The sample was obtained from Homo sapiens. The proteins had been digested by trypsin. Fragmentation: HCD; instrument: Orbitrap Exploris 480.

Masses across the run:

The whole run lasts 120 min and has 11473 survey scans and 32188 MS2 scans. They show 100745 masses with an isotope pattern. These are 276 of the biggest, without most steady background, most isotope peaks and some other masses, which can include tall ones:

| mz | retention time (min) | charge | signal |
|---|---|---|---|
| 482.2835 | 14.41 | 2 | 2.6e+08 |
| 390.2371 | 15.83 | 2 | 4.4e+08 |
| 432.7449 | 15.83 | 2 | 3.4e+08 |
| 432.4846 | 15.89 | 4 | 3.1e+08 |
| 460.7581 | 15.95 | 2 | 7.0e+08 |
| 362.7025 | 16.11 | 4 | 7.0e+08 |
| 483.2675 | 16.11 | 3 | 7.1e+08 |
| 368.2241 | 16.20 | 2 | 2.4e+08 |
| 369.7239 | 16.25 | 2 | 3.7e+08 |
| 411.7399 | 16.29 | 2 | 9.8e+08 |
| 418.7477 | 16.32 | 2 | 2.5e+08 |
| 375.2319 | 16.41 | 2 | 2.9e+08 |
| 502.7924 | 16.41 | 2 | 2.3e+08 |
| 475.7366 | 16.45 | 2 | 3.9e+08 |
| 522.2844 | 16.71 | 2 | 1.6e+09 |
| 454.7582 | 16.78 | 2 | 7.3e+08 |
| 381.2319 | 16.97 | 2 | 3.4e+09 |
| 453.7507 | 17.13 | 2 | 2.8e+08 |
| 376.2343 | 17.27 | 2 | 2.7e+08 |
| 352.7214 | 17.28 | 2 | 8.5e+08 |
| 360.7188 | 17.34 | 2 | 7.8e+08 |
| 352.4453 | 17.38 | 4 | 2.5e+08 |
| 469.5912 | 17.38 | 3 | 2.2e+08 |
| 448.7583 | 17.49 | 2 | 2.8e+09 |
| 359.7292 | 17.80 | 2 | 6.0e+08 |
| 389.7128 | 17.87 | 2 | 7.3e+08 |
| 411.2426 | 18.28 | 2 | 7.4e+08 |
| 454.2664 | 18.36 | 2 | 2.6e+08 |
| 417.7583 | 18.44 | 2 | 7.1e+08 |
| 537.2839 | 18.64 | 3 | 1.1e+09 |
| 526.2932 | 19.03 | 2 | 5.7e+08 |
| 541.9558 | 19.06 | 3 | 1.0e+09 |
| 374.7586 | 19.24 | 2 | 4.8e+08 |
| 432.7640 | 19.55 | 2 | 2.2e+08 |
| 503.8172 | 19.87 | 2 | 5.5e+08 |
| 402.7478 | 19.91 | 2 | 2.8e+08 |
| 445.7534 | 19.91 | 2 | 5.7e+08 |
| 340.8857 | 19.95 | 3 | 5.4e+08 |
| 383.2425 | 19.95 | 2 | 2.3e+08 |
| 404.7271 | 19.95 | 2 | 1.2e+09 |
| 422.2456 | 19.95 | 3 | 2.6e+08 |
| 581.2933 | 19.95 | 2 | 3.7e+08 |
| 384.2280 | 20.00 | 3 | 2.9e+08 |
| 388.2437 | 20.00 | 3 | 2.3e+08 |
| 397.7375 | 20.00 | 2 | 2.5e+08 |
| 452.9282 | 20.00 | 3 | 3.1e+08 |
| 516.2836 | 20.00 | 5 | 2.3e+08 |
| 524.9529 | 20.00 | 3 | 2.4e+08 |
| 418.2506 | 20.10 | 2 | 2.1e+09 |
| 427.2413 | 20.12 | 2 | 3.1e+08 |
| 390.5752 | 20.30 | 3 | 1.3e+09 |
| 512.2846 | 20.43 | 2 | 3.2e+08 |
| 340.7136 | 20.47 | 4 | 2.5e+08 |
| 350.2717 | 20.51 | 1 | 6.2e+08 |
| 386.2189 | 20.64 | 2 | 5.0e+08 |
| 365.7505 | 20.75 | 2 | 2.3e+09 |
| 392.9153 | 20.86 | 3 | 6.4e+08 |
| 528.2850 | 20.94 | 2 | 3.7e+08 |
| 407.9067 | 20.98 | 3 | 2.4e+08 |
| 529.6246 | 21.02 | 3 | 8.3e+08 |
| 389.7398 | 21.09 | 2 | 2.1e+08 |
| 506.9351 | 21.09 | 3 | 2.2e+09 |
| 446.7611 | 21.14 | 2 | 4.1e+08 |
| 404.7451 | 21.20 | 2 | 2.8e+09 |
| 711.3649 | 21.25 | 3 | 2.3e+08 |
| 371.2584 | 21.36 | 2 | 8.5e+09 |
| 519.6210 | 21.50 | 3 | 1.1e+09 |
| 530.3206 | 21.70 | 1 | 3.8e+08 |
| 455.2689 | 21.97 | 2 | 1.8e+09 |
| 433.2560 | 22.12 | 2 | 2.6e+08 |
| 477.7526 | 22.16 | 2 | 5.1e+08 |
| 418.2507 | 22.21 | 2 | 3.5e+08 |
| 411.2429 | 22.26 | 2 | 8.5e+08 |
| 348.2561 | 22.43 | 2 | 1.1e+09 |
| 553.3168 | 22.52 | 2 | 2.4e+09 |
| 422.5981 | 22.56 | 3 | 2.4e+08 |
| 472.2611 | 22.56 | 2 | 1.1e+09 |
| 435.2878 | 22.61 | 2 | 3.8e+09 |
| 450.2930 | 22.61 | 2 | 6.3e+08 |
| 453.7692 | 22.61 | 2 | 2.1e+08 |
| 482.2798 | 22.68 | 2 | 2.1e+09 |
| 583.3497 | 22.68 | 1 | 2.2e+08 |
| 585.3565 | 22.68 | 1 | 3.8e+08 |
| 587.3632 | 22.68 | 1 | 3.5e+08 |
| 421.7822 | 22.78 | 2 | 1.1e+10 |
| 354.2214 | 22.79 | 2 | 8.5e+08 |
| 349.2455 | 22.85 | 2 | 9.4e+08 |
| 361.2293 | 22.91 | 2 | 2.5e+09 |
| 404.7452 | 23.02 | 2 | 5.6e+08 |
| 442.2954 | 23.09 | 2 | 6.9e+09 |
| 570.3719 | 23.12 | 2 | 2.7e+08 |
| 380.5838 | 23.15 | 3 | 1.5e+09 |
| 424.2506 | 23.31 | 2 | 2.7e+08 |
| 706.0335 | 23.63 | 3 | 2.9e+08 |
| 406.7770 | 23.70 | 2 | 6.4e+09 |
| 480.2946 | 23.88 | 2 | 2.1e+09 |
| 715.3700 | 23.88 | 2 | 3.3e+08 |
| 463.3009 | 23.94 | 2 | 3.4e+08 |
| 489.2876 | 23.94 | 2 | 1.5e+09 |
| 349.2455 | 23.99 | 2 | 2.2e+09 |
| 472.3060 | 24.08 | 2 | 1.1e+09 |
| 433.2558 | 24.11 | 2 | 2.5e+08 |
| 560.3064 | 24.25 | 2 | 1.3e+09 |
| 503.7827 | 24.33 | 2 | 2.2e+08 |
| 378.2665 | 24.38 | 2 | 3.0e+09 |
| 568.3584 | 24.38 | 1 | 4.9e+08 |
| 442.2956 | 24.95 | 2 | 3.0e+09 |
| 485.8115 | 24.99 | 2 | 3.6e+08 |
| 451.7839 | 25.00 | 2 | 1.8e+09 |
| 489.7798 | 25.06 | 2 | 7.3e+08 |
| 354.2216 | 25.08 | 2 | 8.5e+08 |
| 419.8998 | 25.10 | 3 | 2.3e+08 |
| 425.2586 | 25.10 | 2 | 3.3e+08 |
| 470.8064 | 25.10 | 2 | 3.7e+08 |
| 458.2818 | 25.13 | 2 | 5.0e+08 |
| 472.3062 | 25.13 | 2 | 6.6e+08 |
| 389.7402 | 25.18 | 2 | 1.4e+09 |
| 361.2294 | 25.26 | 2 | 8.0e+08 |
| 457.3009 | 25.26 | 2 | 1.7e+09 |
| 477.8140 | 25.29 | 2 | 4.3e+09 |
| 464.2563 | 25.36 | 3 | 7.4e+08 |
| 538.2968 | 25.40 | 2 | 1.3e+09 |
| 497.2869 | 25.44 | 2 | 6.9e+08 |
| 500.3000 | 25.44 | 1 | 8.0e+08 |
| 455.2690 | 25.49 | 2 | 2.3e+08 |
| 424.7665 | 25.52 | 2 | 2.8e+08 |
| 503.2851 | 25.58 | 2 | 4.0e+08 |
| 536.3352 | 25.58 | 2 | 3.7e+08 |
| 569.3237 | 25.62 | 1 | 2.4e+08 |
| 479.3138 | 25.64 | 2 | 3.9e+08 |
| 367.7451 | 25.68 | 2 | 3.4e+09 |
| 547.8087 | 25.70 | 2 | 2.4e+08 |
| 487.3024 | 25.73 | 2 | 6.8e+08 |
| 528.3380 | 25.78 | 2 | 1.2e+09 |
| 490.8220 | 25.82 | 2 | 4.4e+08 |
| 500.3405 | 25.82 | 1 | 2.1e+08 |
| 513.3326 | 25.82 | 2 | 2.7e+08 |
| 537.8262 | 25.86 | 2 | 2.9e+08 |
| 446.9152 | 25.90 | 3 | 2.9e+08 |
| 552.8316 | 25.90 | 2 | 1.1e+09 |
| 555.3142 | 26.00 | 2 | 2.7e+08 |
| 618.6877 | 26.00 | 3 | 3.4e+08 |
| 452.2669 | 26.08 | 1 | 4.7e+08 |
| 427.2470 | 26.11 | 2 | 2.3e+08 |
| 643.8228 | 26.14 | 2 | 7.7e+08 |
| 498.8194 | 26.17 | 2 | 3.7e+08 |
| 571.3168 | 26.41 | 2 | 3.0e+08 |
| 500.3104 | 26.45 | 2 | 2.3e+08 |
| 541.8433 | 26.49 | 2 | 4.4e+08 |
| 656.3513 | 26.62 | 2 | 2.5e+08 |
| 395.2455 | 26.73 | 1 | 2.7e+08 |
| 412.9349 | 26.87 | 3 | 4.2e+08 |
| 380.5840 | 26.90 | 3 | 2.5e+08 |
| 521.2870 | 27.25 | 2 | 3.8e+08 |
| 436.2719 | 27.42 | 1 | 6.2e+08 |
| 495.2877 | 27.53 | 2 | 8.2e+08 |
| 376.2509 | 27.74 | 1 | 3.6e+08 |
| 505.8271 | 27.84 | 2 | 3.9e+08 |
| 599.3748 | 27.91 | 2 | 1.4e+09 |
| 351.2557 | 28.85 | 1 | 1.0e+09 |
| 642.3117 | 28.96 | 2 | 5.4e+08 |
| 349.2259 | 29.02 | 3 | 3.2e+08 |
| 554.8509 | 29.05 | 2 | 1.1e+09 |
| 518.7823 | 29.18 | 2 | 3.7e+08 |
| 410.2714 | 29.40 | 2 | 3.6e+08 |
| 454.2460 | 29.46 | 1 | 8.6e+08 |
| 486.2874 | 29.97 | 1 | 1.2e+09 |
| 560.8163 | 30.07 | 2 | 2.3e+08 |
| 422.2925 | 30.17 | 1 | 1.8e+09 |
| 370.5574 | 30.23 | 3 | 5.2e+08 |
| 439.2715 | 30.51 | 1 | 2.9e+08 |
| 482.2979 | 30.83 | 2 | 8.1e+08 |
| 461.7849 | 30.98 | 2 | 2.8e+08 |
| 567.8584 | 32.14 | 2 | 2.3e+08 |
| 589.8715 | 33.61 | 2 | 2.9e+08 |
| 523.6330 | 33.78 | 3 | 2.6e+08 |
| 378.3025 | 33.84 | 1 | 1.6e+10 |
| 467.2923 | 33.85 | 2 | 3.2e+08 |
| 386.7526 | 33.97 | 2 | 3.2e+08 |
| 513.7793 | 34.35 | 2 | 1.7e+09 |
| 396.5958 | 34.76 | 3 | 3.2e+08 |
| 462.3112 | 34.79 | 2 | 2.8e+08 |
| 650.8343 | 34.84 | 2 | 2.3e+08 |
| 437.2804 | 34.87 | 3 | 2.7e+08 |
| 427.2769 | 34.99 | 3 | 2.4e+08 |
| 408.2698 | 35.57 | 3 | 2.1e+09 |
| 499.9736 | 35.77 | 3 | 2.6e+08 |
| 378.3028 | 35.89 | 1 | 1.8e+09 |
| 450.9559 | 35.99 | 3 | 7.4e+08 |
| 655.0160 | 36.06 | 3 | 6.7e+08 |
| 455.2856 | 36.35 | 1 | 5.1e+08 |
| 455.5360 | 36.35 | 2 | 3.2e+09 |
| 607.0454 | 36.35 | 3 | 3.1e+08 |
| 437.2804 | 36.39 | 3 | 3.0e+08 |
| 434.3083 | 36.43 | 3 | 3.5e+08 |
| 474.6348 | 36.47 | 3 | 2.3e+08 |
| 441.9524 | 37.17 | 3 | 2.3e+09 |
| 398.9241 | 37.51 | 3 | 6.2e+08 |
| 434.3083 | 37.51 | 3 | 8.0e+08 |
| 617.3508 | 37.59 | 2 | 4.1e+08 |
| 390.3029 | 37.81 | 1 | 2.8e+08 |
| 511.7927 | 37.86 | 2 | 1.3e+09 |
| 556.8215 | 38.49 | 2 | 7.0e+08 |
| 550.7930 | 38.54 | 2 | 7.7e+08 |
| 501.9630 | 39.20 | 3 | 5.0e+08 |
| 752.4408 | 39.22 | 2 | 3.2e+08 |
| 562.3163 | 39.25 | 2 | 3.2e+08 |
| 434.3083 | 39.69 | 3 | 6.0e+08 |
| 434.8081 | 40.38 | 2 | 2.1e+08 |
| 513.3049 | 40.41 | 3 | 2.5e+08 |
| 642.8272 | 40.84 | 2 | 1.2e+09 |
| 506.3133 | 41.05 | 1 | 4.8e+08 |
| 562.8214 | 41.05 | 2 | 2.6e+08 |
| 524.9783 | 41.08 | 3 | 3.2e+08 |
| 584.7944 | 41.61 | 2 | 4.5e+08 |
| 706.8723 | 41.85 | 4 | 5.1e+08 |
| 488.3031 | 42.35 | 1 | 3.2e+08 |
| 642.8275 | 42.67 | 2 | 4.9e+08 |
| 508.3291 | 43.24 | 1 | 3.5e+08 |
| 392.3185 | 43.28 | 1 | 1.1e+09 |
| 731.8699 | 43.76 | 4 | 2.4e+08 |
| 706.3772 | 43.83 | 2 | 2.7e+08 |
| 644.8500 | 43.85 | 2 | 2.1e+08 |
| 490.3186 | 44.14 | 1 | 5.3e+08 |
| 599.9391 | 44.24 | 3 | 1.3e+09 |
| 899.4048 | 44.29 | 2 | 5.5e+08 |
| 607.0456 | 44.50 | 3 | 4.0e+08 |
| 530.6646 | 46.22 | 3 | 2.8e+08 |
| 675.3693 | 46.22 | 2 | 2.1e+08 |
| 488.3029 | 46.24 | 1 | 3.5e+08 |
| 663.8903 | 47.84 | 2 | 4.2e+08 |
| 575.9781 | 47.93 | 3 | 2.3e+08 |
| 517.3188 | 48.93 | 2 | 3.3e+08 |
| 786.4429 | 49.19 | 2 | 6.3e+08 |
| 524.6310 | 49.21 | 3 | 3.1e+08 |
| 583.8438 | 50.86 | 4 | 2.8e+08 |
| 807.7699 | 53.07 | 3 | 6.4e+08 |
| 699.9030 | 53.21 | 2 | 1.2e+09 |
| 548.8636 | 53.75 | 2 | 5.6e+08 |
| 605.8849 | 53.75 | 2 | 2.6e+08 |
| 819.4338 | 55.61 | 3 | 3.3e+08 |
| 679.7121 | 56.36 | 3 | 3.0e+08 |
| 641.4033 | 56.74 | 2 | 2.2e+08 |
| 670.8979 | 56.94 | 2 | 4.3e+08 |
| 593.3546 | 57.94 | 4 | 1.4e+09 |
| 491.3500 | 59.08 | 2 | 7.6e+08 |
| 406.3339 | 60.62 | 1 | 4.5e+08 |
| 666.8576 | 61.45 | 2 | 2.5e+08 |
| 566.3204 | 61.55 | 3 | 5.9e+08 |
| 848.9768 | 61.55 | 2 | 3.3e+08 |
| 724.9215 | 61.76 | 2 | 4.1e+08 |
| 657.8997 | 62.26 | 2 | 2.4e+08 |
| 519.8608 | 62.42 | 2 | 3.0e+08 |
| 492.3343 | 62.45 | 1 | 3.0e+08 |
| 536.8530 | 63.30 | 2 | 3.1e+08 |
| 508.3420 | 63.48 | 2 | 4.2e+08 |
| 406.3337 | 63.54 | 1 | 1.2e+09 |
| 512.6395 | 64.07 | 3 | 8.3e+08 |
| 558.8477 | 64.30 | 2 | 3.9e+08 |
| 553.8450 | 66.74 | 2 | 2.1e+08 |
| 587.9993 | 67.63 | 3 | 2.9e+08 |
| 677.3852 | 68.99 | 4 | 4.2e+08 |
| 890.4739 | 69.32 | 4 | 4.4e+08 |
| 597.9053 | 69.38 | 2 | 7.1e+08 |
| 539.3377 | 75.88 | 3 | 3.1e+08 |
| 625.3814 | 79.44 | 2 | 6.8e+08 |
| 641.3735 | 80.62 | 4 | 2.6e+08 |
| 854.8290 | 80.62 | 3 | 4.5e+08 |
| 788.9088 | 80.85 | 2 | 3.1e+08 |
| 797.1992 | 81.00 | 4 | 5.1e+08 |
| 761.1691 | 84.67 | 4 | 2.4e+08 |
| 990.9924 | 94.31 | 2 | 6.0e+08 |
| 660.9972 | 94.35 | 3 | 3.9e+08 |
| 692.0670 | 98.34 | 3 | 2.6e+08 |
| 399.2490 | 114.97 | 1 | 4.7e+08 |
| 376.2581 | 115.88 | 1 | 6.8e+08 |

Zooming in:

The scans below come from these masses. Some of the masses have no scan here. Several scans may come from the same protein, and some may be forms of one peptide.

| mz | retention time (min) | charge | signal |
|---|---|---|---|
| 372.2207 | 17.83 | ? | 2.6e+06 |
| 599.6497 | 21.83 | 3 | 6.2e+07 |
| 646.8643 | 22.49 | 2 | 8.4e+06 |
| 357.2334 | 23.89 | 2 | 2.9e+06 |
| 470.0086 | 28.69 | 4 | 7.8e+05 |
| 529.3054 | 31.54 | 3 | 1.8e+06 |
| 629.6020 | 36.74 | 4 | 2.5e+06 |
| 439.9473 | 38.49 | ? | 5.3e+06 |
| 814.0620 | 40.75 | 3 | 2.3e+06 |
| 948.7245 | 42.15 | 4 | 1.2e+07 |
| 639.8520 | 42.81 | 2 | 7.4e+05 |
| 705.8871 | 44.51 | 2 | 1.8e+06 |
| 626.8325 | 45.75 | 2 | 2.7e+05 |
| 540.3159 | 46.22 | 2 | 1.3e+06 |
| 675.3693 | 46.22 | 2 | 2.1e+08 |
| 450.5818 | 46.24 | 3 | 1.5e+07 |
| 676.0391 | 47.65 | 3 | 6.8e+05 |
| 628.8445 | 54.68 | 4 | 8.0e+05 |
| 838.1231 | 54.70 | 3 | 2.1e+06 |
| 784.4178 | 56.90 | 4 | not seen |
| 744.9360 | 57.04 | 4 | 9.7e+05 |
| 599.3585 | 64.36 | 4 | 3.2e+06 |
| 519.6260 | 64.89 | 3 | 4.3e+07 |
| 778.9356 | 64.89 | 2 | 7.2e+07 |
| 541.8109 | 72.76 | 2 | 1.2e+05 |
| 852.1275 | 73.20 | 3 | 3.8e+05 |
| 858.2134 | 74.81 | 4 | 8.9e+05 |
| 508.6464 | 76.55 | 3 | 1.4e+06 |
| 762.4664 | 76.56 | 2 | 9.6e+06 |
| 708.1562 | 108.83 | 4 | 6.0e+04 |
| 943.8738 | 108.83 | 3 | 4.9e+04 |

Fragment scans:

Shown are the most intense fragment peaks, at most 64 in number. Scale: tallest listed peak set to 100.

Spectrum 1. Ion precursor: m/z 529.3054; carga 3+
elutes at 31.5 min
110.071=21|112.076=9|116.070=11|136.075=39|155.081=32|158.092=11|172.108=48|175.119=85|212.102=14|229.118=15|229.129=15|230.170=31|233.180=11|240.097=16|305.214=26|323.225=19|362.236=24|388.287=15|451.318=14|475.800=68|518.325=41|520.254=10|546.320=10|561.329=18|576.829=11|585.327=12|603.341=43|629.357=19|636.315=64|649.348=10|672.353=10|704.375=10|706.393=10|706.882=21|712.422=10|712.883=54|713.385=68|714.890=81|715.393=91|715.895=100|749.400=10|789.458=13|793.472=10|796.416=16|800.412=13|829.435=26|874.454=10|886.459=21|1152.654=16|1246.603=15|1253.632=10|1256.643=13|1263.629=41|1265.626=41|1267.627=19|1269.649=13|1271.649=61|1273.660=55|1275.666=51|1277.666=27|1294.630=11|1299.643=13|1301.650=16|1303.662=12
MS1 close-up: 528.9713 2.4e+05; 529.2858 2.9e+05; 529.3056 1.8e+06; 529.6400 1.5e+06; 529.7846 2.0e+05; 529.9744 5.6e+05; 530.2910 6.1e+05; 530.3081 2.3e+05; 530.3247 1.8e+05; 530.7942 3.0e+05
Annotated peaks:
  158.092 y1-NH3+
  175.119 y1+
  305.214 intact tag
  475.800 y5++
  576.829 y7++
  636.315 b3+
  706.393 b7++
  749.400 b4+
  1152.654 y7+
Peptide call: (tmtpro)-ESDITK(tmtpro)ER
Conf.: 95%

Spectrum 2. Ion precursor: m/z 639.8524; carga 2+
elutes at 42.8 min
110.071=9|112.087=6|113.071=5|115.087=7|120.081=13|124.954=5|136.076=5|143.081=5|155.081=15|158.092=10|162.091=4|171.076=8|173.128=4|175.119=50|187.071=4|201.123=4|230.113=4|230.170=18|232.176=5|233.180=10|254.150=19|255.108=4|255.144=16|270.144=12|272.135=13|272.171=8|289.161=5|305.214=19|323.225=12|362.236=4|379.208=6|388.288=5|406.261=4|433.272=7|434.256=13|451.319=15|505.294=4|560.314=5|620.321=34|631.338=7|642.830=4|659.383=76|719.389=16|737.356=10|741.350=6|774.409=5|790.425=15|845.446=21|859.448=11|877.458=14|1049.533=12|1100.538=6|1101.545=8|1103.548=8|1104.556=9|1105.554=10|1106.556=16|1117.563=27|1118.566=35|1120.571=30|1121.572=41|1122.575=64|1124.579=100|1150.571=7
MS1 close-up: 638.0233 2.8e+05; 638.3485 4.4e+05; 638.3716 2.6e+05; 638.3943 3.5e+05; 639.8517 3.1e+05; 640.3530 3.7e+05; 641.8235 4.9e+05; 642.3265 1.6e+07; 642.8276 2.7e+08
Annotated peaks:
  112.087 imm(R-NH3)
  158.092 y1-NH3+
  175.119 y1+
  272.135 y2-NH3+
  289.161 y2+
  305.214 intact tag
  406.261 a1+
  434.256 b1+
  505.294 b2+
  560.314 y5+
  620.321 b3+
  631.338 prec-NH3++
  659.383 y6+
  719.389 b4+
  774.409 y7+
  790.425 b5+
  845.446 y8+
  859.448 b6-H2O+
  877.458 b6+
Peptide call: (tmtpro)-EADVASLNR
Conf.: 99%

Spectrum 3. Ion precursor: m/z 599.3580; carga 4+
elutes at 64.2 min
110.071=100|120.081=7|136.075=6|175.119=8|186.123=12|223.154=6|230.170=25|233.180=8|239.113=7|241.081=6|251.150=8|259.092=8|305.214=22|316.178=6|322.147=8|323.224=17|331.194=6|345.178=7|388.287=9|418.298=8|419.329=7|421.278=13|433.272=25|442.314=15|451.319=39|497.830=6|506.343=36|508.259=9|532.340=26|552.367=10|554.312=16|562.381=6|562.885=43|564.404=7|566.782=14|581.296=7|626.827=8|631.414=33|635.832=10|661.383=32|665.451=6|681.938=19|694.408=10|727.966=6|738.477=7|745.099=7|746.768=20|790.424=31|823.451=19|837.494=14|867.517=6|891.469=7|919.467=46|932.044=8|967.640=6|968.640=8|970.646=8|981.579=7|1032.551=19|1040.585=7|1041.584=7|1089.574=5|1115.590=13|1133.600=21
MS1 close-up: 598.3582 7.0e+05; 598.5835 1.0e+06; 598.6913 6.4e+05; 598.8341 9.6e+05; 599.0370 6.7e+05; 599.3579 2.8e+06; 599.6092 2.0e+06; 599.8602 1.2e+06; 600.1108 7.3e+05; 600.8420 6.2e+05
Annotated peaks:
  110.071 imm(H)
  223.154 HL-CO internal
  239.113 TH internal
  241.081 EE-H2O internal
  251.150 HL internal
  259.092 EE internal
  305.214 intact tag
  421.278 y5+++
  433.272 b1+
  442.314 y2++
  451.319 y1+
  497.830 y3-NH3++
  506.343 y3++
  532.340 b2+
  562.885 y4++
  626.827 b8-H2O++
  631.414 y5++
  635.832 b8++
  661.383 b3+
  681.938 y6++
  738.477 y7++
  790.424 b4+
  867.517 y9++
  891.469 a5+
  919.467 b5+
  932.044 y10++
  981.579 y11++
  1032.551 b6+
  1115.590 b7-H2O+
  1133.600 b7+
Peptide call: (tmtpro)-QVEEELTHLQK(tmtpro)K(tmtpro)
Conf.: 99%

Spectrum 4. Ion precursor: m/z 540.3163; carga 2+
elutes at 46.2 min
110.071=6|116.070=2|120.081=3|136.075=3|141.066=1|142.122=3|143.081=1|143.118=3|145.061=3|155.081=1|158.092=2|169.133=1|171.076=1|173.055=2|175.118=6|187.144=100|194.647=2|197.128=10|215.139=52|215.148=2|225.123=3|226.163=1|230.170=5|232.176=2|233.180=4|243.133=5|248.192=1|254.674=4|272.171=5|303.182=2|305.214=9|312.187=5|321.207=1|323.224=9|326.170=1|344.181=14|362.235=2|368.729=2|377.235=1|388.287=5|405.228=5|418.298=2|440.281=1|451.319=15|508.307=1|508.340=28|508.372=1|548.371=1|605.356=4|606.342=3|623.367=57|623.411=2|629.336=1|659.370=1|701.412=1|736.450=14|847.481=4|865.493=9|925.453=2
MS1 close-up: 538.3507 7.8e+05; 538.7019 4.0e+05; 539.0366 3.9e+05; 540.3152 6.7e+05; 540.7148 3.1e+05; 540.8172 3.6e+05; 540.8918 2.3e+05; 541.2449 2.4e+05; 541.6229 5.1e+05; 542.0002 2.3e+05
Annotated peaks:
  145.061 DG-CO internal
  173.055 DG internal
  187.144 a2+
  197.128 b2-H2O+
  215.139 b2+
  225.123 IE-H2O internal
  243.133 IE internal
  305.214 intact tag
  326.170 b3-H2O+
  344.181 b3+
  368.729 y4++
  451.319 y1+
  508.340 y2+
  605.356 y3-H2O+
  606.342 y3-NH3+
  623.367 y3+
  736.450 y4+
  847.481 y5-H2O+
  865.493 y5+
Peptide call: TIELDGK(tmtpro)
Conf.: 98%

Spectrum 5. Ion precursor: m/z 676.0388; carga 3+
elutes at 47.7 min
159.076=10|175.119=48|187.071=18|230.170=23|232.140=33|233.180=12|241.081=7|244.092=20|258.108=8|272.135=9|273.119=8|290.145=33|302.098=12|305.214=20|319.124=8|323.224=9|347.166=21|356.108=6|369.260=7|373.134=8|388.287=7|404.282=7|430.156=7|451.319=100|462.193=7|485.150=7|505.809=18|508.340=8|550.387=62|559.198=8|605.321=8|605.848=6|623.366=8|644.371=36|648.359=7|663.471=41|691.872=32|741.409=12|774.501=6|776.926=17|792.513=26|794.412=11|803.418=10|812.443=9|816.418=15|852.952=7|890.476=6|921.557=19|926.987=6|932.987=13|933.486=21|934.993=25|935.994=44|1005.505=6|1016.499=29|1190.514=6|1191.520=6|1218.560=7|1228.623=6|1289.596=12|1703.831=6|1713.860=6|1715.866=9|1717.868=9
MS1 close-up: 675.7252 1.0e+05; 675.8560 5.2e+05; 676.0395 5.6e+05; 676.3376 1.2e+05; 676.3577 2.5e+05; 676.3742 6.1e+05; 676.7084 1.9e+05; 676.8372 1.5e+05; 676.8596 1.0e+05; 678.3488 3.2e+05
Annotated peaks:
  175.119 y1+
  258.108 AEG internal
  272.135 y2-H2O+
  273.119 y2-NH3+
  290.145 y2+
  302.098 EGD internal
  305.214 intact tag
  369.260 b1++
  373.134 DAEG internal
  505.809 b4++
  605.848 b6++
  644.371 y6+
  691.872 b8++
  741.409 b9++
  776.926 b10++
  812.443 b11++
  816.418 y8+
  1016.499 y10+
  1218.560 y12+
  1289.596 y13+
Peptide call: (tmtpro)-K(tmtpro)ASDAEGDVAALN(deam)R
Conf.: 99%

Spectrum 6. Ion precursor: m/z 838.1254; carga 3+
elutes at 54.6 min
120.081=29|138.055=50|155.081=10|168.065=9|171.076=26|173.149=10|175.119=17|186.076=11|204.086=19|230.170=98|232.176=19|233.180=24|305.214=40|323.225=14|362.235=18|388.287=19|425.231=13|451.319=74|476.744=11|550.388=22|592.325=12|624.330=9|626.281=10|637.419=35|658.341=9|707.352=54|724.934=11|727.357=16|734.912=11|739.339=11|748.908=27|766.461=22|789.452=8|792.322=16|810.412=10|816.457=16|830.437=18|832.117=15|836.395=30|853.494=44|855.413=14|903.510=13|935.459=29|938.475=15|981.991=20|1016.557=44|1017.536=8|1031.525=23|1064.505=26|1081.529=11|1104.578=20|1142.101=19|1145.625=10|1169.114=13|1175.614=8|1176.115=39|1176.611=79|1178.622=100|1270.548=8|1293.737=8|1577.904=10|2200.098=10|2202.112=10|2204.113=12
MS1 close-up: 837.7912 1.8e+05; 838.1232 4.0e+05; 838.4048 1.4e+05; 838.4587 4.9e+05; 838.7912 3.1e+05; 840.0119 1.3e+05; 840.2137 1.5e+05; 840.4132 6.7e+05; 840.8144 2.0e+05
Annotated peaks:
  305.214 intact tag
  362.235 b1+
  451.319 y1+
  550.388 y2+
  592.325 b3+
  637.419 y3+
  707.352 b4+
  724.934 y7++
  748.908 b8++
  766.461 y4+
  789.452 y8++
  830.437 b9++
  832.117 prec-H2O+++
  836.395 b5+
  853.494 y5+
  903.510 y10++
  935.459 b6+
  938.475 b11++
  981.991 b12++
  1016.557 y6+
  1031.525 b13++
  1064.505 b7+
  1577.904 y8+
Peptide call: (tmtpro)-GTEDEVEK(tmtpro)YSESVK(tmtpro)
Conf.: 99%

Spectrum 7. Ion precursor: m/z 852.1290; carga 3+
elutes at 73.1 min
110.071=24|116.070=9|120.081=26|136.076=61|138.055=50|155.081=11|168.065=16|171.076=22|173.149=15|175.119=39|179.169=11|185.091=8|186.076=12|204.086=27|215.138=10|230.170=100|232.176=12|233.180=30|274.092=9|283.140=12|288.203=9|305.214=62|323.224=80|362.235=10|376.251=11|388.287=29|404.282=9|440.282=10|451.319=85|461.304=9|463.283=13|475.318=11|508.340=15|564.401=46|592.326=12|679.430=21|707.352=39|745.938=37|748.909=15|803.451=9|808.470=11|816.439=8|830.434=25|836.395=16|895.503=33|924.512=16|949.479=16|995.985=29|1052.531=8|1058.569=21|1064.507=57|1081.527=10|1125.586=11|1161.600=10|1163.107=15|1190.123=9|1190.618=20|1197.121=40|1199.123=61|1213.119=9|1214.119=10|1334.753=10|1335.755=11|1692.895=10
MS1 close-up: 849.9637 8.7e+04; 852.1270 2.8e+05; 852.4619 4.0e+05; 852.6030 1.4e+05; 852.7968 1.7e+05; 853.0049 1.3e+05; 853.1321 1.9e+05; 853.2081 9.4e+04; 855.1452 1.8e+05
Annotated peaks:
  136.076 imm(Y)
  305.214 intact tag
  362.235 b1+
  451.319 y1+
  463.283 b2+
  564.401 y2+
  592.326 b3+
  679.430 y3+
  707.352 b4+
  745.938 y7++
  748.909 b8++
  803.451 y8++
  808.470 y4+
  830.434 b9++
  836.395 b5+
  895.503 y5+
  924.512 y10++
  949.479 b6+
  995.985 b12++
  1052.531 b13++
  1058.569 y6+
  1064.507 b7+
Peptide call: (tmtpro)-GTEDELDK(tmtpro)YSEDLK(tmtpro)
Conf.: 99%

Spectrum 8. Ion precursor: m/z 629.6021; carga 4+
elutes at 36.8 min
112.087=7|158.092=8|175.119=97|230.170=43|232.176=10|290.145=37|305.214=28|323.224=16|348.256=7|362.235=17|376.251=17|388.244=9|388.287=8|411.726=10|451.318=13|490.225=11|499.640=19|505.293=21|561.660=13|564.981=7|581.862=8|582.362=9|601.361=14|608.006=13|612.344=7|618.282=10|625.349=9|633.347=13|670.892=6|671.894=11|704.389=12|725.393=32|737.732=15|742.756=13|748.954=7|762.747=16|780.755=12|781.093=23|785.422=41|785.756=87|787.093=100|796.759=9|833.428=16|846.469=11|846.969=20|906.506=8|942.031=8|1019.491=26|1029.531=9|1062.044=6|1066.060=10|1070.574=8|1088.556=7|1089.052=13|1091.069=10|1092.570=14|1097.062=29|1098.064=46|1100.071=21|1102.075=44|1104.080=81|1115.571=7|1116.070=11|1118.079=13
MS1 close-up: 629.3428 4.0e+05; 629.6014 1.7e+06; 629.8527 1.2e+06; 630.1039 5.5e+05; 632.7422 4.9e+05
Annotated peaks: nothing assigned
Peptide call: no reliable match

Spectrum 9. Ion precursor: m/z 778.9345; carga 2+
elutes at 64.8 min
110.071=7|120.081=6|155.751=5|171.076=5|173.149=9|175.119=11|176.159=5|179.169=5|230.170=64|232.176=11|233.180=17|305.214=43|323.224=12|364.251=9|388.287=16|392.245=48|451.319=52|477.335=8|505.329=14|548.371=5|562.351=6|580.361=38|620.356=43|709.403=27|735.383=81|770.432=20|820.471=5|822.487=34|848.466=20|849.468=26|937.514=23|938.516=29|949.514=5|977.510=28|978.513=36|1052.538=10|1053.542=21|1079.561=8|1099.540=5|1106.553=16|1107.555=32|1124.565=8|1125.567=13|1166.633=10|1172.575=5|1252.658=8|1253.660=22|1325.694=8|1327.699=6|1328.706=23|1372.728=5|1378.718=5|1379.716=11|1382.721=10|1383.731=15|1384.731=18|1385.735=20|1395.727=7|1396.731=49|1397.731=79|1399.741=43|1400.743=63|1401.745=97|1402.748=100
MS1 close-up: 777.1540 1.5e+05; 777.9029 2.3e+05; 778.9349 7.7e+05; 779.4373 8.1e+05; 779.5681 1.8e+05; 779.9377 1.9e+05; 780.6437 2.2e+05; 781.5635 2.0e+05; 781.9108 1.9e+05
Annotated peaks:
  305.214 intact tag
  364.251 a1+
  392.245 b1+
  451.319 y1+
  477.335 a2+
  505.329 b2+
  562.351 y2-H2O+
  580.361 y2+
  620.356 b3+
  709.403 y3+
  735.383 b4+
  820.471 a5+
  822.487 y4+
  848.466 b5+
  937.514 y5+
  949.514 a6+
  977.510 b6+
  1052.538 y6+
  1106.553 b7+
Peptide call: (tmtpro)-SIDDLEEK(tmtpro)
Conf.: 99%

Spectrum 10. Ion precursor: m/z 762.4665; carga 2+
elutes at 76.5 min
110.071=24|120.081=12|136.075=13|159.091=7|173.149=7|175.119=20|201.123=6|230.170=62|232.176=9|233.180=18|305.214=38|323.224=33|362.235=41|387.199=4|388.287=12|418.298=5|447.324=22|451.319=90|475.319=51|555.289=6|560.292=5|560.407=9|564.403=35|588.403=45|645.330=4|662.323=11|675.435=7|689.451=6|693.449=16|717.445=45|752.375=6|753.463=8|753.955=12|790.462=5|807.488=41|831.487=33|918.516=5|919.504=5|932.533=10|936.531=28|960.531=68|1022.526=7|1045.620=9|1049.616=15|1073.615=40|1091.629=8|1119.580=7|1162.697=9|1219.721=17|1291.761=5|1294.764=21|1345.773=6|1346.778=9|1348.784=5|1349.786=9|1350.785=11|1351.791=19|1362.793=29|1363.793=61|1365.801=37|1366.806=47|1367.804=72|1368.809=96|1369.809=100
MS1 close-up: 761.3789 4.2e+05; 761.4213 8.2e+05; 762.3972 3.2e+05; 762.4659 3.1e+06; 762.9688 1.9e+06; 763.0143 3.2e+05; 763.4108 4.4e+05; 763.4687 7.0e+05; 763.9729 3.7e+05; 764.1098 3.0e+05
Annotated peaks:
  305.214 intact tag
  362.235 b1+
  447.324 a2+
  451.319 y1+
  475.319 b2+
  560.407 a3+
  564.403 y2+
  588.403 b3+
  675.435 y3-H2O+
  689.451 a4+
  693.449 y3+
  717.445 b4+
  753.463 prec-H2O++
  753.955 prec-NH3++
  790.462 y4-NH3+
  807.488 y4+
  831.487 b5+
  918.516 y5-H2O+
  919.504 y5-NH3+
  932.533 a6+
  936.531 y5+
  960.531 b6+
  1045.620 a7+
  1049.616 y6+
  1073.615 b7+
  1162.697 y7+
Peptide call: (tmtpro)-GLLENELK(tmtpro)
Conf.: 99%

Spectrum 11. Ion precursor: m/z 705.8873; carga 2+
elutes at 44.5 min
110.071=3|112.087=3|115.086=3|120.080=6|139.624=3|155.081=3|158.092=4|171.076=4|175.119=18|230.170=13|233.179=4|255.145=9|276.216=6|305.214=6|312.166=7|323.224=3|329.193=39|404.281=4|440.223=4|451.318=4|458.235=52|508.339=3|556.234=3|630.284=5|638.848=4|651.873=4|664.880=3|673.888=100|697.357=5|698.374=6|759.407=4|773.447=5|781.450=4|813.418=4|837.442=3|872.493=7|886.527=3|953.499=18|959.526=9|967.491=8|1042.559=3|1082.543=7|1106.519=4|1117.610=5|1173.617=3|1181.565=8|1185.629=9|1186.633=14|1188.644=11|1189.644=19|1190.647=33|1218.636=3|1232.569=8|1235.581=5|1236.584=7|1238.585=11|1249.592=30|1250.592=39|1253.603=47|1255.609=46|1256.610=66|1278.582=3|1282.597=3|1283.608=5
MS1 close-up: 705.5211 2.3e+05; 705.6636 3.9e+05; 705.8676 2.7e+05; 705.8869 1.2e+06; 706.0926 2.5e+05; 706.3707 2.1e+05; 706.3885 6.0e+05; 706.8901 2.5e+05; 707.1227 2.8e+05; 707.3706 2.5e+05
Annotated peaks:
  112.087 imm(R-NH3)
  158.092 y1-NH3+
  175.119 y1+
  305.214 intact tag
  673.888 prec-CH4SO++
  759.407 y7+
  773.447 b5-CH4SO+
  837.442 b5+
  872.493 y8+
  886.527 b6-CH4SO+
  959.526 y9+
  1218.636 b9-H2O+
Peptide call: (tmtpro)-M(ox)SLGQLQSAR
Conf.: 90%

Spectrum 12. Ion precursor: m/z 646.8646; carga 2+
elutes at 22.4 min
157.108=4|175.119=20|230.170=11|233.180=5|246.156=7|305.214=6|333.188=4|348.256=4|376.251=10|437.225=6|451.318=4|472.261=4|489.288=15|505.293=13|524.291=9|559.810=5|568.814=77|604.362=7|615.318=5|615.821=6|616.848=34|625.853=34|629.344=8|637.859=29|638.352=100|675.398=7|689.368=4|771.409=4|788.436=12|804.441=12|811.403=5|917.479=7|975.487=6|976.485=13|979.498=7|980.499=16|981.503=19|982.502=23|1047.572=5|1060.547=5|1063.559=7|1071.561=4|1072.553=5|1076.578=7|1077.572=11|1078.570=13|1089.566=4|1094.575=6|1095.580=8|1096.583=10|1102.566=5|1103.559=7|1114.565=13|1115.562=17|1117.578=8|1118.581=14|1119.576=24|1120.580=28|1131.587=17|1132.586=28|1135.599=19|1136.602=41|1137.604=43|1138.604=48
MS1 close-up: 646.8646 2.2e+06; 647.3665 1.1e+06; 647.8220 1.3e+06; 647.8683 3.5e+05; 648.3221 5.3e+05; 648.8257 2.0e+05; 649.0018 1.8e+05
Annotated peaks:
  157.108 y1-H2O+
  175.119 y1+
  246.156 y2+
  305.214 intact tag
  348.256 a1+
  376.251 b1+
  472.261 y4-NH3+
  489.288 y4+
  505.293 b2+
  524.291 b7++
  559.810 b8++
  604.362 b3+
  637.859 prec-H2O++
  638.352 prec-NH3++
  675.398 b4+
  689.368 y6+
  771.409 y7-NH3+
  788.436 y7+
  804.441 b5+
  917.479 y8+
  1047.572 b7+
Peptide call: (tmtpro)-AEVAESRAR
Conf.: 99%

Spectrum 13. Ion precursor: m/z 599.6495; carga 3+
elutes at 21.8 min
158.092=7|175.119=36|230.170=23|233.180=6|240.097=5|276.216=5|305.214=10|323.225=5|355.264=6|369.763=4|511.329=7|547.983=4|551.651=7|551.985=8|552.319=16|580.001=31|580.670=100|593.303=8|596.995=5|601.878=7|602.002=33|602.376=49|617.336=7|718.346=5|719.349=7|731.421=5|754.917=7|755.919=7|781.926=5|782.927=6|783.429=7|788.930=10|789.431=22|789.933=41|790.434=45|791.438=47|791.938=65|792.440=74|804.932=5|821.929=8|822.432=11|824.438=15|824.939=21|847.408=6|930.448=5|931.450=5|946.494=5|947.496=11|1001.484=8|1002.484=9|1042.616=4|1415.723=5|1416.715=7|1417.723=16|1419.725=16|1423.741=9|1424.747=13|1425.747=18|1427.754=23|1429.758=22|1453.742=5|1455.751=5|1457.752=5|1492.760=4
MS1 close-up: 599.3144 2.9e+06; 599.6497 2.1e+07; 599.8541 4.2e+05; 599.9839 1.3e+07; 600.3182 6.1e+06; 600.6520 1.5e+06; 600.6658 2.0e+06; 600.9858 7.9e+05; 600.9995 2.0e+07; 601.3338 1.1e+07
Annotated peaks: nothing assigned
Peptide call: unidentified

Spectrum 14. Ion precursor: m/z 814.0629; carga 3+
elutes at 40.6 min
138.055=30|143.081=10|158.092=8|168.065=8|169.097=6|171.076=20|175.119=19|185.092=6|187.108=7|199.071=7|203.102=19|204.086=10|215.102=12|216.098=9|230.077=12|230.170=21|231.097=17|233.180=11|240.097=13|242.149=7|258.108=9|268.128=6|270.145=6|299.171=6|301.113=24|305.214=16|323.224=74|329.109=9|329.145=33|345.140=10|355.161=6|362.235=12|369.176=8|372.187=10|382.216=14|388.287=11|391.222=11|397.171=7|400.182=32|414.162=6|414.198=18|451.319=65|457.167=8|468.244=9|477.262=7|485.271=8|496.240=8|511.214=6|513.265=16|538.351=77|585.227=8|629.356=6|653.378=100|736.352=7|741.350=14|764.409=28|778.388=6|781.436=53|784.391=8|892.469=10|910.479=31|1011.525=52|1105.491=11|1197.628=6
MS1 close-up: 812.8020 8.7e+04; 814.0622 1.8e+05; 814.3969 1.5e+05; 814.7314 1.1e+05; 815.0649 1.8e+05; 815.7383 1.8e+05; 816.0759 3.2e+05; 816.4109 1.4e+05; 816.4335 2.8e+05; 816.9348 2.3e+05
Annotated peaks: nothing assigned
Peptide call: no reliable match

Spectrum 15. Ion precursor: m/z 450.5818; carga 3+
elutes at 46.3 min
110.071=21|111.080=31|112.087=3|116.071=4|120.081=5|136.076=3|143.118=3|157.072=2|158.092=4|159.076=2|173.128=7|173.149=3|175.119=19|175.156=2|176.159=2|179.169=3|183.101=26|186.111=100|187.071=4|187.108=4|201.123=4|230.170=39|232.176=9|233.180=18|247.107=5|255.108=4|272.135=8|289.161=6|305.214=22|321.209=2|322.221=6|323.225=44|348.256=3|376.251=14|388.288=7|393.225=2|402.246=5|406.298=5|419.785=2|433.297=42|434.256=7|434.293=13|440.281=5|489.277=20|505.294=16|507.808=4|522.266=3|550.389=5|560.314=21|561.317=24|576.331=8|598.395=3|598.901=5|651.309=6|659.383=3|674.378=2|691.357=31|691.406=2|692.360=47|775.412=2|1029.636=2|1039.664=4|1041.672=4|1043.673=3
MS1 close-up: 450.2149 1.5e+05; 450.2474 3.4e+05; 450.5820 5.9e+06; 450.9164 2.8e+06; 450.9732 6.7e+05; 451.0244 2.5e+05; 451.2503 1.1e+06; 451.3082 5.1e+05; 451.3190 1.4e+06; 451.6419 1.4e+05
Against scan 2, this peptide measures about 71.03 Da heavier. The peaks in common include that scan's y1+, y2+, y5+ and y6+. Moved by the same mass: scan 2's b1+ to 505.294 (b2+ here), b2+ to 576.331 (b3+ here), b3+ to 691.357 (b4+ here).
Annotated peaks:
  112.087 imm(R-NH3)
  158.092 y1-NH3+
  175.119 y1+
  272.135 y2-NH3+
  289.161 y2+
  305.214 intact tag
  348.256 a1+
  376.251 b1+
  402.246 y3+
  489.277 y4+
  505.294 b2+
  560.314 y5+
  576.331 b3+
  659.383 y6+
  691.357 b4+
Peptide call: (tmtpro)-AEADVASLNR
Conf.: 99%

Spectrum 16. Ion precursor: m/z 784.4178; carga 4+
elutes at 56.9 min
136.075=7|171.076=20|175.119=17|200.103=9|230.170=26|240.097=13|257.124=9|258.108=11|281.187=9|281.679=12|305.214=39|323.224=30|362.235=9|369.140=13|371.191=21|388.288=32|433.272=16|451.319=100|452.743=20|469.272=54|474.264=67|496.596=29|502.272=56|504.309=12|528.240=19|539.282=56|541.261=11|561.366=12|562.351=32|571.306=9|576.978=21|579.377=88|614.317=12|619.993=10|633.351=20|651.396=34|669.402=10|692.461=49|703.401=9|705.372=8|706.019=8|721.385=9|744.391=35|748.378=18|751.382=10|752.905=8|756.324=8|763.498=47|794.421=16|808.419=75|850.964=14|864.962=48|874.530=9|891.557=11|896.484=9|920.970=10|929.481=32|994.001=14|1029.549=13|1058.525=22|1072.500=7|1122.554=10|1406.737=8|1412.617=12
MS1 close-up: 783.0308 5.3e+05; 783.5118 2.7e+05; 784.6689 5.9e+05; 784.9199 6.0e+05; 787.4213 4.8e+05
Annotated peaks:
  200.103 QA internal
  240.097 EQ-H2O internal
  257.124 QQ internal
  258.108 EQ internal
  281.679 y2-NH3++
  305.214 intact tag
  371.191 QLE internal
  433.272 b1+
  451.319 y1+
  452.743 b5++
  496.596 b7+++
  504.309 b2+
  528.240 b6++
  539.282 b8+++
  561.366 y2-H2O+
  562.351 y2-NH3+
  576.978 b9+++
  579.377 y2+
  619.993 b10+++
  633.351 b3+
  692.461 y3+
  706.019 b12+++
  744.391 b7++
  748.378 b4+
  763.498 y4+
  808.419 b8++
  864.962 b9++
  874.530 y5-NH3+
  891.557 y5+
  920.970 b10-NH3++
  929.481 b10++
  994.001 b11++
  1058.525 b12++
  1122.554 b13++
  1406.737 y9+
Peptide call: (tmtpro)-QAEDRC(triox)K(tmtpro)QLEEEQQALQK(tmtpro)
Conf.: 90%

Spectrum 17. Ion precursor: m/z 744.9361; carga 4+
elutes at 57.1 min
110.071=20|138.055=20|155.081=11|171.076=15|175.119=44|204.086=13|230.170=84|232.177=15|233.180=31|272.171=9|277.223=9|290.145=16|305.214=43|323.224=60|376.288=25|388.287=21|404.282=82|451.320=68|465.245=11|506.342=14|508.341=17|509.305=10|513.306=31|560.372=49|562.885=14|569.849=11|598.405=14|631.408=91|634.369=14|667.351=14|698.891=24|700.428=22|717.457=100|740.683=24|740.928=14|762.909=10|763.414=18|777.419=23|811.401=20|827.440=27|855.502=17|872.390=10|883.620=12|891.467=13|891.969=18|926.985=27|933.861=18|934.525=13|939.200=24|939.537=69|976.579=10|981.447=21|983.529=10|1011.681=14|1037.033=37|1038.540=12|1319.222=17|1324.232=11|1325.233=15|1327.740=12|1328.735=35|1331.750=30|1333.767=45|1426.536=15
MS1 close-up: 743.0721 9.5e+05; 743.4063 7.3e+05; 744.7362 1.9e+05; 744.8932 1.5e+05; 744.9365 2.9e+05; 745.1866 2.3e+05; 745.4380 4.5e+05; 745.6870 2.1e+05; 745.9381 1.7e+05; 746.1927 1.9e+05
Annotated peaks:
  305.214 intact tag
  451.320 y1+
  465.245 b1+
  506.342 y3++
  513.306 b3++
  562.885 y4++
  569.849 b4++
  598.405 y5++
  634.369 b5++
  698.891 b6++
  740.683 prec-NH3++++
  740.928 prec-NH3++++ isotope
  763.414 b7++
  827.440 b8++
  855.502 y9++
  883.620 y2+
  891.467 b9++
  891.969 b9++ isotope
  926.985 b10++
  983.529 b11++
  1011.681 y3+
Peptide call: (tmtpro)-C(cam)K(tmtpro)QLEEEQQALQK(tmtpro)K(tmtpro)
Conf.: 99%

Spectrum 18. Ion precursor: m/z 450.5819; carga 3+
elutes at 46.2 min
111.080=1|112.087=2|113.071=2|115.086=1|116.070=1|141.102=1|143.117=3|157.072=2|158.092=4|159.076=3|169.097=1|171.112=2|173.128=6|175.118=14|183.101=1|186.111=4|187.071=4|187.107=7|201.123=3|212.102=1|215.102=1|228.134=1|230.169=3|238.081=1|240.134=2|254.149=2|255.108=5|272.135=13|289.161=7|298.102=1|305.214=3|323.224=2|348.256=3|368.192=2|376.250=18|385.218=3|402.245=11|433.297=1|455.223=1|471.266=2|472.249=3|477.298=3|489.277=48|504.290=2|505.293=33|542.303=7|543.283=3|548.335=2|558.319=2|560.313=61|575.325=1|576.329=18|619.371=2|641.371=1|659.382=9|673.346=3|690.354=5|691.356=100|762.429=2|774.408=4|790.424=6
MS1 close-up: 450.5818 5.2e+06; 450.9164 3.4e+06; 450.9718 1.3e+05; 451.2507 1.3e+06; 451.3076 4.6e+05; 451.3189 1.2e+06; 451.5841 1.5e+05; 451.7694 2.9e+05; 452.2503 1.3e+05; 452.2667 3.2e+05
The same precursor as scan 15 and at about the same time. Recurring here: that scan's b3+, b4+, y1+, y2+, y3+, y4+, y5+ and y6+.
Annotated peaks:
  112.087 imm(R-NH3)
  143.117 VA-CO internal
  158.092 y1-NH3+
  159.076 AS internal
  171.112 VA internal
  173.128 SL-CO internal
  175.118 y1+
  187.071 AD internal
  187.107 DV-CO internal
  201.123 SL internal
  215.102 DV internal
  228.134 LN internal
  272.135 y2-NH3+
  289.161 y2+
  305.214 intact tag
  348.256 a1+
  376.250 b1+
  385.218 y3-NH3+
  402.245 y3+
  471.266 y4-H2O+
  472.249 y4-NH3+
  477.298 a2+
  489.277 y4+
  505.293 b2+
  542.303 y5-H2O+
  543.283 y5-NH3+
  548.335 a3+
  558.319 b3-H2O+
  560.313 y5+
  576.329 b3+
  641.371 y6-H2O+
  659.382 y6+
  673.346 b4-H2O+
  691.356 b4+
  762.429 a5+
  774.408 y7+
  790.424 b5+
Peptide call: (tmtpro)-AEADVASLNR
Conf.: 99%

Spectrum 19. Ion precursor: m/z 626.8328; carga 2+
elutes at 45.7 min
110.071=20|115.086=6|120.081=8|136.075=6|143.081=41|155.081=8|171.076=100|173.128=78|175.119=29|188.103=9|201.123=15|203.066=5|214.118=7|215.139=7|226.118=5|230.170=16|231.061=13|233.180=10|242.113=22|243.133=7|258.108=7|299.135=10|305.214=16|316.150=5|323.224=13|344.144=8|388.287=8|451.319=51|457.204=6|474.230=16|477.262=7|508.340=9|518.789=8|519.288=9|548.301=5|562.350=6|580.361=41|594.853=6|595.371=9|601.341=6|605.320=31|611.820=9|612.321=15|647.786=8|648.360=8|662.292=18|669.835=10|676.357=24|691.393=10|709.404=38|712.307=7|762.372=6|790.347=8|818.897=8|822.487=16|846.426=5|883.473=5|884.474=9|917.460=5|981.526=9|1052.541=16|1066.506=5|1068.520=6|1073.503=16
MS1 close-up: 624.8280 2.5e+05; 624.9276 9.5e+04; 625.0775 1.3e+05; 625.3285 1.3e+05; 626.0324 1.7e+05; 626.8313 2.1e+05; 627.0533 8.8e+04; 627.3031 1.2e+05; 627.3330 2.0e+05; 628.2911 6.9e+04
Against scan 9, the neutral mass is about 304.20 Da lighter. Recurring here: scan 9's y1+, y2+, y3+, y4+ and y6+. Shifted by that mass: scan 9's b2+ to 201.123, b3+ to 316.150.
Annotated peaks:
  173.128 a2+
  201.123 b2+
  305.214 intact tag
  316.150 b3+
  344.144 IDD internal
  451.319 y1+
  562.350 y2-H2O+
  580.361 y2+
  691.393 y3-H2O+
  709.404 y3+
  822.487 y4+
  1052.541 y6+
Peptide call: SIDDLEEK(tmtpro)
Conf.: 99%

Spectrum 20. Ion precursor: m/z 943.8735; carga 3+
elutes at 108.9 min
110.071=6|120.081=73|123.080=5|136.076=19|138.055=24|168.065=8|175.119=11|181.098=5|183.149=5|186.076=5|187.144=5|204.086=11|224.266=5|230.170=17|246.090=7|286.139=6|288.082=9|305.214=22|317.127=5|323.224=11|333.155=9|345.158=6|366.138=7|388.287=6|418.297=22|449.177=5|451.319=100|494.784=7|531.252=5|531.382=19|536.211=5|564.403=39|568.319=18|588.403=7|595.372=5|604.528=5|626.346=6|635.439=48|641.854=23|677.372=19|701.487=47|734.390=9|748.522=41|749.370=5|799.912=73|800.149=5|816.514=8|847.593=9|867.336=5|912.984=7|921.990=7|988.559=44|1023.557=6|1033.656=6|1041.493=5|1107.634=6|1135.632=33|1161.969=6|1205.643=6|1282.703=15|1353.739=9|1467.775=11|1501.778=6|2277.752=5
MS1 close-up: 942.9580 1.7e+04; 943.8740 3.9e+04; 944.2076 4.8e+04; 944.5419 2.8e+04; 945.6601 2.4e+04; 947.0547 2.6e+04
Annotated peaks:
  120.081 imm(F)
  246.090 NM internal
  286.139 GIN(deam) internal
  288.082 N(deam)GD internal
  305.214 intact tag
  317.127 ANM internal
  333.155 FAN internal
  345.158 NMV internal
  418.297 b1+
  451.319 y1+
  531.382 b2+
  564.403 y2+
  588.403 b3+
  635.439 y3+
  701.487 b4+
  748.522 y4+
  816.514 b5+
  847.593 y5+
  988.559 b7+
  1033.656 y7+
  1107.634 a8+
  1135.632 b8+
  1282.703 b9+
  1353.739 b10+
  1467.775 b11+
Peptide call: (tmtpro)-IIGIN(deam)GDFFANMVVDAVLAIK(tmtpro)
Conf.: 99%

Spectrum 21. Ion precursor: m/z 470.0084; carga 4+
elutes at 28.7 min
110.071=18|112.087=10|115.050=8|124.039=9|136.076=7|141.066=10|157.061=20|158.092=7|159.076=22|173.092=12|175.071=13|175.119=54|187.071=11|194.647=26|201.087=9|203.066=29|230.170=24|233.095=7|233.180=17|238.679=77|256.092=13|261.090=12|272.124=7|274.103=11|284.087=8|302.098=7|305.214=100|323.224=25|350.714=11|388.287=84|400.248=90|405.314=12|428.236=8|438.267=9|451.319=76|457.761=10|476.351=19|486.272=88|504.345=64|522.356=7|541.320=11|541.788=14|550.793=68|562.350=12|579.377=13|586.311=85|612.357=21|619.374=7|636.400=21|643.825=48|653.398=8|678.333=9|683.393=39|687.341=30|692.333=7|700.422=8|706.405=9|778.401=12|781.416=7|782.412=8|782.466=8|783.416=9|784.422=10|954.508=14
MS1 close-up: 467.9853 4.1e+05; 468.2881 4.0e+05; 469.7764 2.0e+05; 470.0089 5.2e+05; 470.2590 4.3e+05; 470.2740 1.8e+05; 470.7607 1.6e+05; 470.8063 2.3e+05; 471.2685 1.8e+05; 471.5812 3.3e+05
Annotated peaks:
  112.087 imm(R-NH3)
  141.066 AS-H2O internal
  158.092 y1-NH3+
  159.076 AS internal
  173.092 AE-CO internal
  175.071 SD-CO internal
  175.119 y1+
  187.071 DA internal
  201.087 AE internal
  203.066 SD internal
  256.092 ASD-H2O internal
  272.124 GDV internal
  274.103 ASD internal
  284.087 EGD-H2O internal
  302.098 EGD internal
  305.214 intact tag
  350.714 y6++
  400.248 y7++
  405.314 a1+
  428.236 y3-NH3+
  457.761 y8++
  476.351 a2+
  486.272 y9++
  504.345 b2+
  541.320 y4-NH3+
  541.788 y10-H2O++
  550.793 y10++
  586.311 y11++
  612.357 y5-NH3+
  643.825 y12++
  678.333 y13-H2O++
  683.393 y6-NH3+
  687.341 y13++
  700.422 y6+
  706.405 b4+
  782.466 y7-NH3+
  954.508 y9-NH3+
Peptide call: K(tmtpro)ASDAEGDVAALNRR
Conf.: 95%

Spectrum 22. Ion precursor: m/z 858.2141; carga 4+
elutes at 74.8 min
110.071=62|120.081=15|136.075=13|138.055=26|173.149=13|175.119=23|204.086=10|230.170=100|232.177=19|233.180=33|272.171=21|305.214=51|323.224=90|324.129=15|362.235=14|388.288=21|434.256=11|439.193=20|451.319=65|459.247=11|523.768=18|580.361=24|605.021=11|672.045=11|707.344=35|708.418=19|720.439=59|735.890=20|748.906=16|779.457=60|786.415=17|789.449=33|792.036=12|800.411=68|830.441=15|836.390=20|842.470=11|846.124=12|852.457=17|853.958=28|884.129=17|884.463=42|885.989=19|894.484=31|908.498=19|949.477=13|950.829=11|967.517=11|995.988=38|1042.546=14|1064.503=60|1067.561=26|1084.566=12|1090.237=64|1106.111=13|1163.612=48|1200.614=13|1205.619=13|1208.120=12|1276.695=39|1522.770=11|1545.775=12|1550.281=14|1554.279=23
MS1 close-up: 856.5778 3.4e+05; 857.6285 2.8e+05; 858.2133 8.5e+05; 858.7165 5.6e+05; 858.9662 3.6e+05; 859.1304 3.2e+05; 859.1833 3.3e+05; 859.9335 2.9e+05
Compared with scan 7, this peptide measures about 875.46 Da heavier. The peaks in common include that scan's b4+, b5+, b6+, b7+, b8++, b9++, b12++ and y1+.
Annotated peaks:
  136.075 imm(Y)
  305.214 intact tag
  362.235 b1+
  451.319 y1+
  580.361 y2+
  707.344 b4+
  708.418 y3+
  720.439 y7++
  748.906 b8++
  779.457 y4+
  789.449 y12+++
  830.441 b9++
  836.390 b5+
  842.470 y9++
  846.124 b14+++
  853.958 prec-NH3++++
  884.463 b15+++
  885.989 y10++
  894.484 y5+
  908.498 y15+++
  949.477 b6+
  950.829 b17+++
  967.517 y11++
  995.988 b12++
  1064.503 b7+
Peptide call: (tmtpro)-GTEDELDK(tmtpro)YSEDLK(tmtpro)DAQEK(tmtpro)
Conf.: 99%

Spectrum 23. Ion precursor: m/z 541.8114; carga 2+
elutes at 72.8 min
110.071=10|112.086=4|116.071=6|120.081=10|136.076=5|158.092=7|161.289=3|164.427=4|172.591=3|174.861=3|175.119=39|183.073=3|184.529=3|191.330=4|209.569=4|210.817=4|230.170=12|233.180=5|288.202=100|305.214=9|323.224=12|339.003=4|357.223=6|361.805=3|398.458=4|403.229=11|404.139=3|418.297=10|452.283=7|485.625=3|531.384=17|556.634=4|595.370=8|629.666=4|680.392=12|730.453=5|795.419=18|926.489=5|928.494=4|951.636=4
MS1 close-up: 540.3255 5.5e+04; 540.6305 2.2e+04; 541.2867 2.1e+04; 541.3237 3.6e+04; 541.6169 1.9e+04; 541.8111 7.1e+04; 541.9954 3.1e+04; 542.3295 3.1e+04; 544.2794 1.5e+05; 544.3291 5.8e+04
Annotated peaks: nothing assigned
Peptide call: not identified

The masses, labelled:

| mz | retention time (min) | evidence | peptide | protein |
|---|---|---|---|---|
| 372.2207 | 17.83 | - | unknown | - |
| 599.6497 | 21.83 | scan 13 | unknown | - |
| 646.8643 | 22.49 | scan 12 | (tmtpro)-AEVAESRAR | a variant or close relative of TPM2 |
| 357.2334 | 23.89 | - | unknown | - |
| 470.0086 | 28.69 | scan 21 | K(tmtpro)ASDAEGDVAALNRR | a variant or close relative of TPM2 |
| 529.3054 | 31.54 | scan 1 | (tmtpro)-ESDITK(tmtpro)ER | TCP1 |
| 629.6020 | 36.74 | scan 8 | unknown | - |
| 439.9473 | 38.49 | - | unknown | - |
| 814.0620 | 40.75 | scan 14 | unknown | - |
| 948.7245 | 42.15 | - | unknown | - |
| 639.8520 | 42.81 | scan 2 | (tmtpro)-EADVASLNR | TPM2 (or a close relative) |
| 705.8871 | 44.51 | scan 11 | (tmtpro)-M(ox)SLGQLQSAR | LMCD1 |
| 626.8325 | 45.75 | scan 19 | SIDDLEEK(tmtpro) | a variant or close relative of TPM2 |
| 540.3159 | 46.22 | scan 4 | TIELDGK(tmtpro) | RAB1A (or a close relative) |
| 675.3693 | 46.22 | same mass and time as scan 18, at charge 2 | (tmtpro)-AEADVASLNR | TPM2 (or a close relative) |
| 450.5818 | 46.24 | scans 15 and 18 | (tmtpro)-AEADVASLNR | TPM2 (or a close relative) |
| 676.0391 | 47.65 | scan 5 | (tmtpro)-K(tmtpro)ASDAEGDVAALN(deam)R | a variant or close relative of TPM2 |
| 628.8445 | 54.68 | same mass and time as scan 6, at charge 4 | (tmtpro)-GTEDEVEK(tmtpro)YSESVK(tmtpro) | TPM2 |
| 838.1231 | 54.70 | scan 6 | (tmtpro)-GTEDEVEK(tmtpro)YSESVK(tmtpro) | TPM2 |
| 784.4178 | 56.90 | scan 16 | (tmtpro)-QAEDRC(triox)K(tmtpro)QLEEEQQALQK(tmtpro) | TPM2 |
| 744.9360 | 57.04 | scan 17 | (tmtpro)-C(cam)K(tmtpro)QLEEEQQALQK(tmtpro)K(tmtpro) | TPM2 |
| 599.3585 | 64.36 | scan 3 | (tmtpro)-QVEEELTHLQK(tmtpro)K(tmtpro) | a variant or close relative of TPM2 |
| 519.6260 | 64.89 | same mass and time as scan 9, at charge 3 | (tmtpro)-SIDDLEEK(tmtpro) | a variant or close relative of TPM2 |
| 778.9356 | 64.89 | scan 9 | (tmtpro)-SIDDLEEK(tmtpro) | a variant or close relative of TPM2 |
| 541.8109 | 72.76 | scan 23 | unknown | - |
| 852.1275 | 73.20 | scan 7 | (tmtpro)-GTEDELDK(tmtpro)YSEDLK(tmtpro) | a variant or close relative of TPM2 |
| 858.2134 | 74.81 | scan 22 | (tmtpro)-GTEDELDK(tmtpro)YSEDLK(tmtpro)DAQEK(tmtpro) | a variant or close relative of TPM2 |
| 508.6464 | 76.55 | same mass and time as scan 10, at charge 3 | (tmtpro)-GLLENELK(tmtpro) | LMCD1 |
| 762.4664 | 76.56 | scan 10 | (tmtpro)-GLLENELK(tmtpro) | LMCD1 |
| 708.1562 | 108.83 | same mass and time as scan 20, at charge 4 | (tmtpro)-IIGIN(deam)GDFFANMVVDAVLAIK(tmtpro) | TCP1 |
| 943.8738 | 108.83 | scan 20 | (tmtpro)-IIGIN(deam)GDFFANMVVDAVLAIK(tmtpro) | TCP1 |

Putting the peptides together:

- Scans 1 and 20: 2 peptides of T-complex protein 1 subunit alpha (TCP1, P17987). These scans cover residues 160-180 and 267-274 of its 556 residues.
- Scans 2, 3, 5, 6, 7, 9, 12, 15, 16, 17, 18, 19, 21 and 22: 12 peptides of Tropomyosin beta chain (TPM2, P07951) or of its close relatives.
- Scans 10 and 11: 2 peptides of LIM and cysteine-rich domains protein 1 (LMCD1, Q9NZU5). These scans cover residues 15-24 and 173-180 of its 365 residues.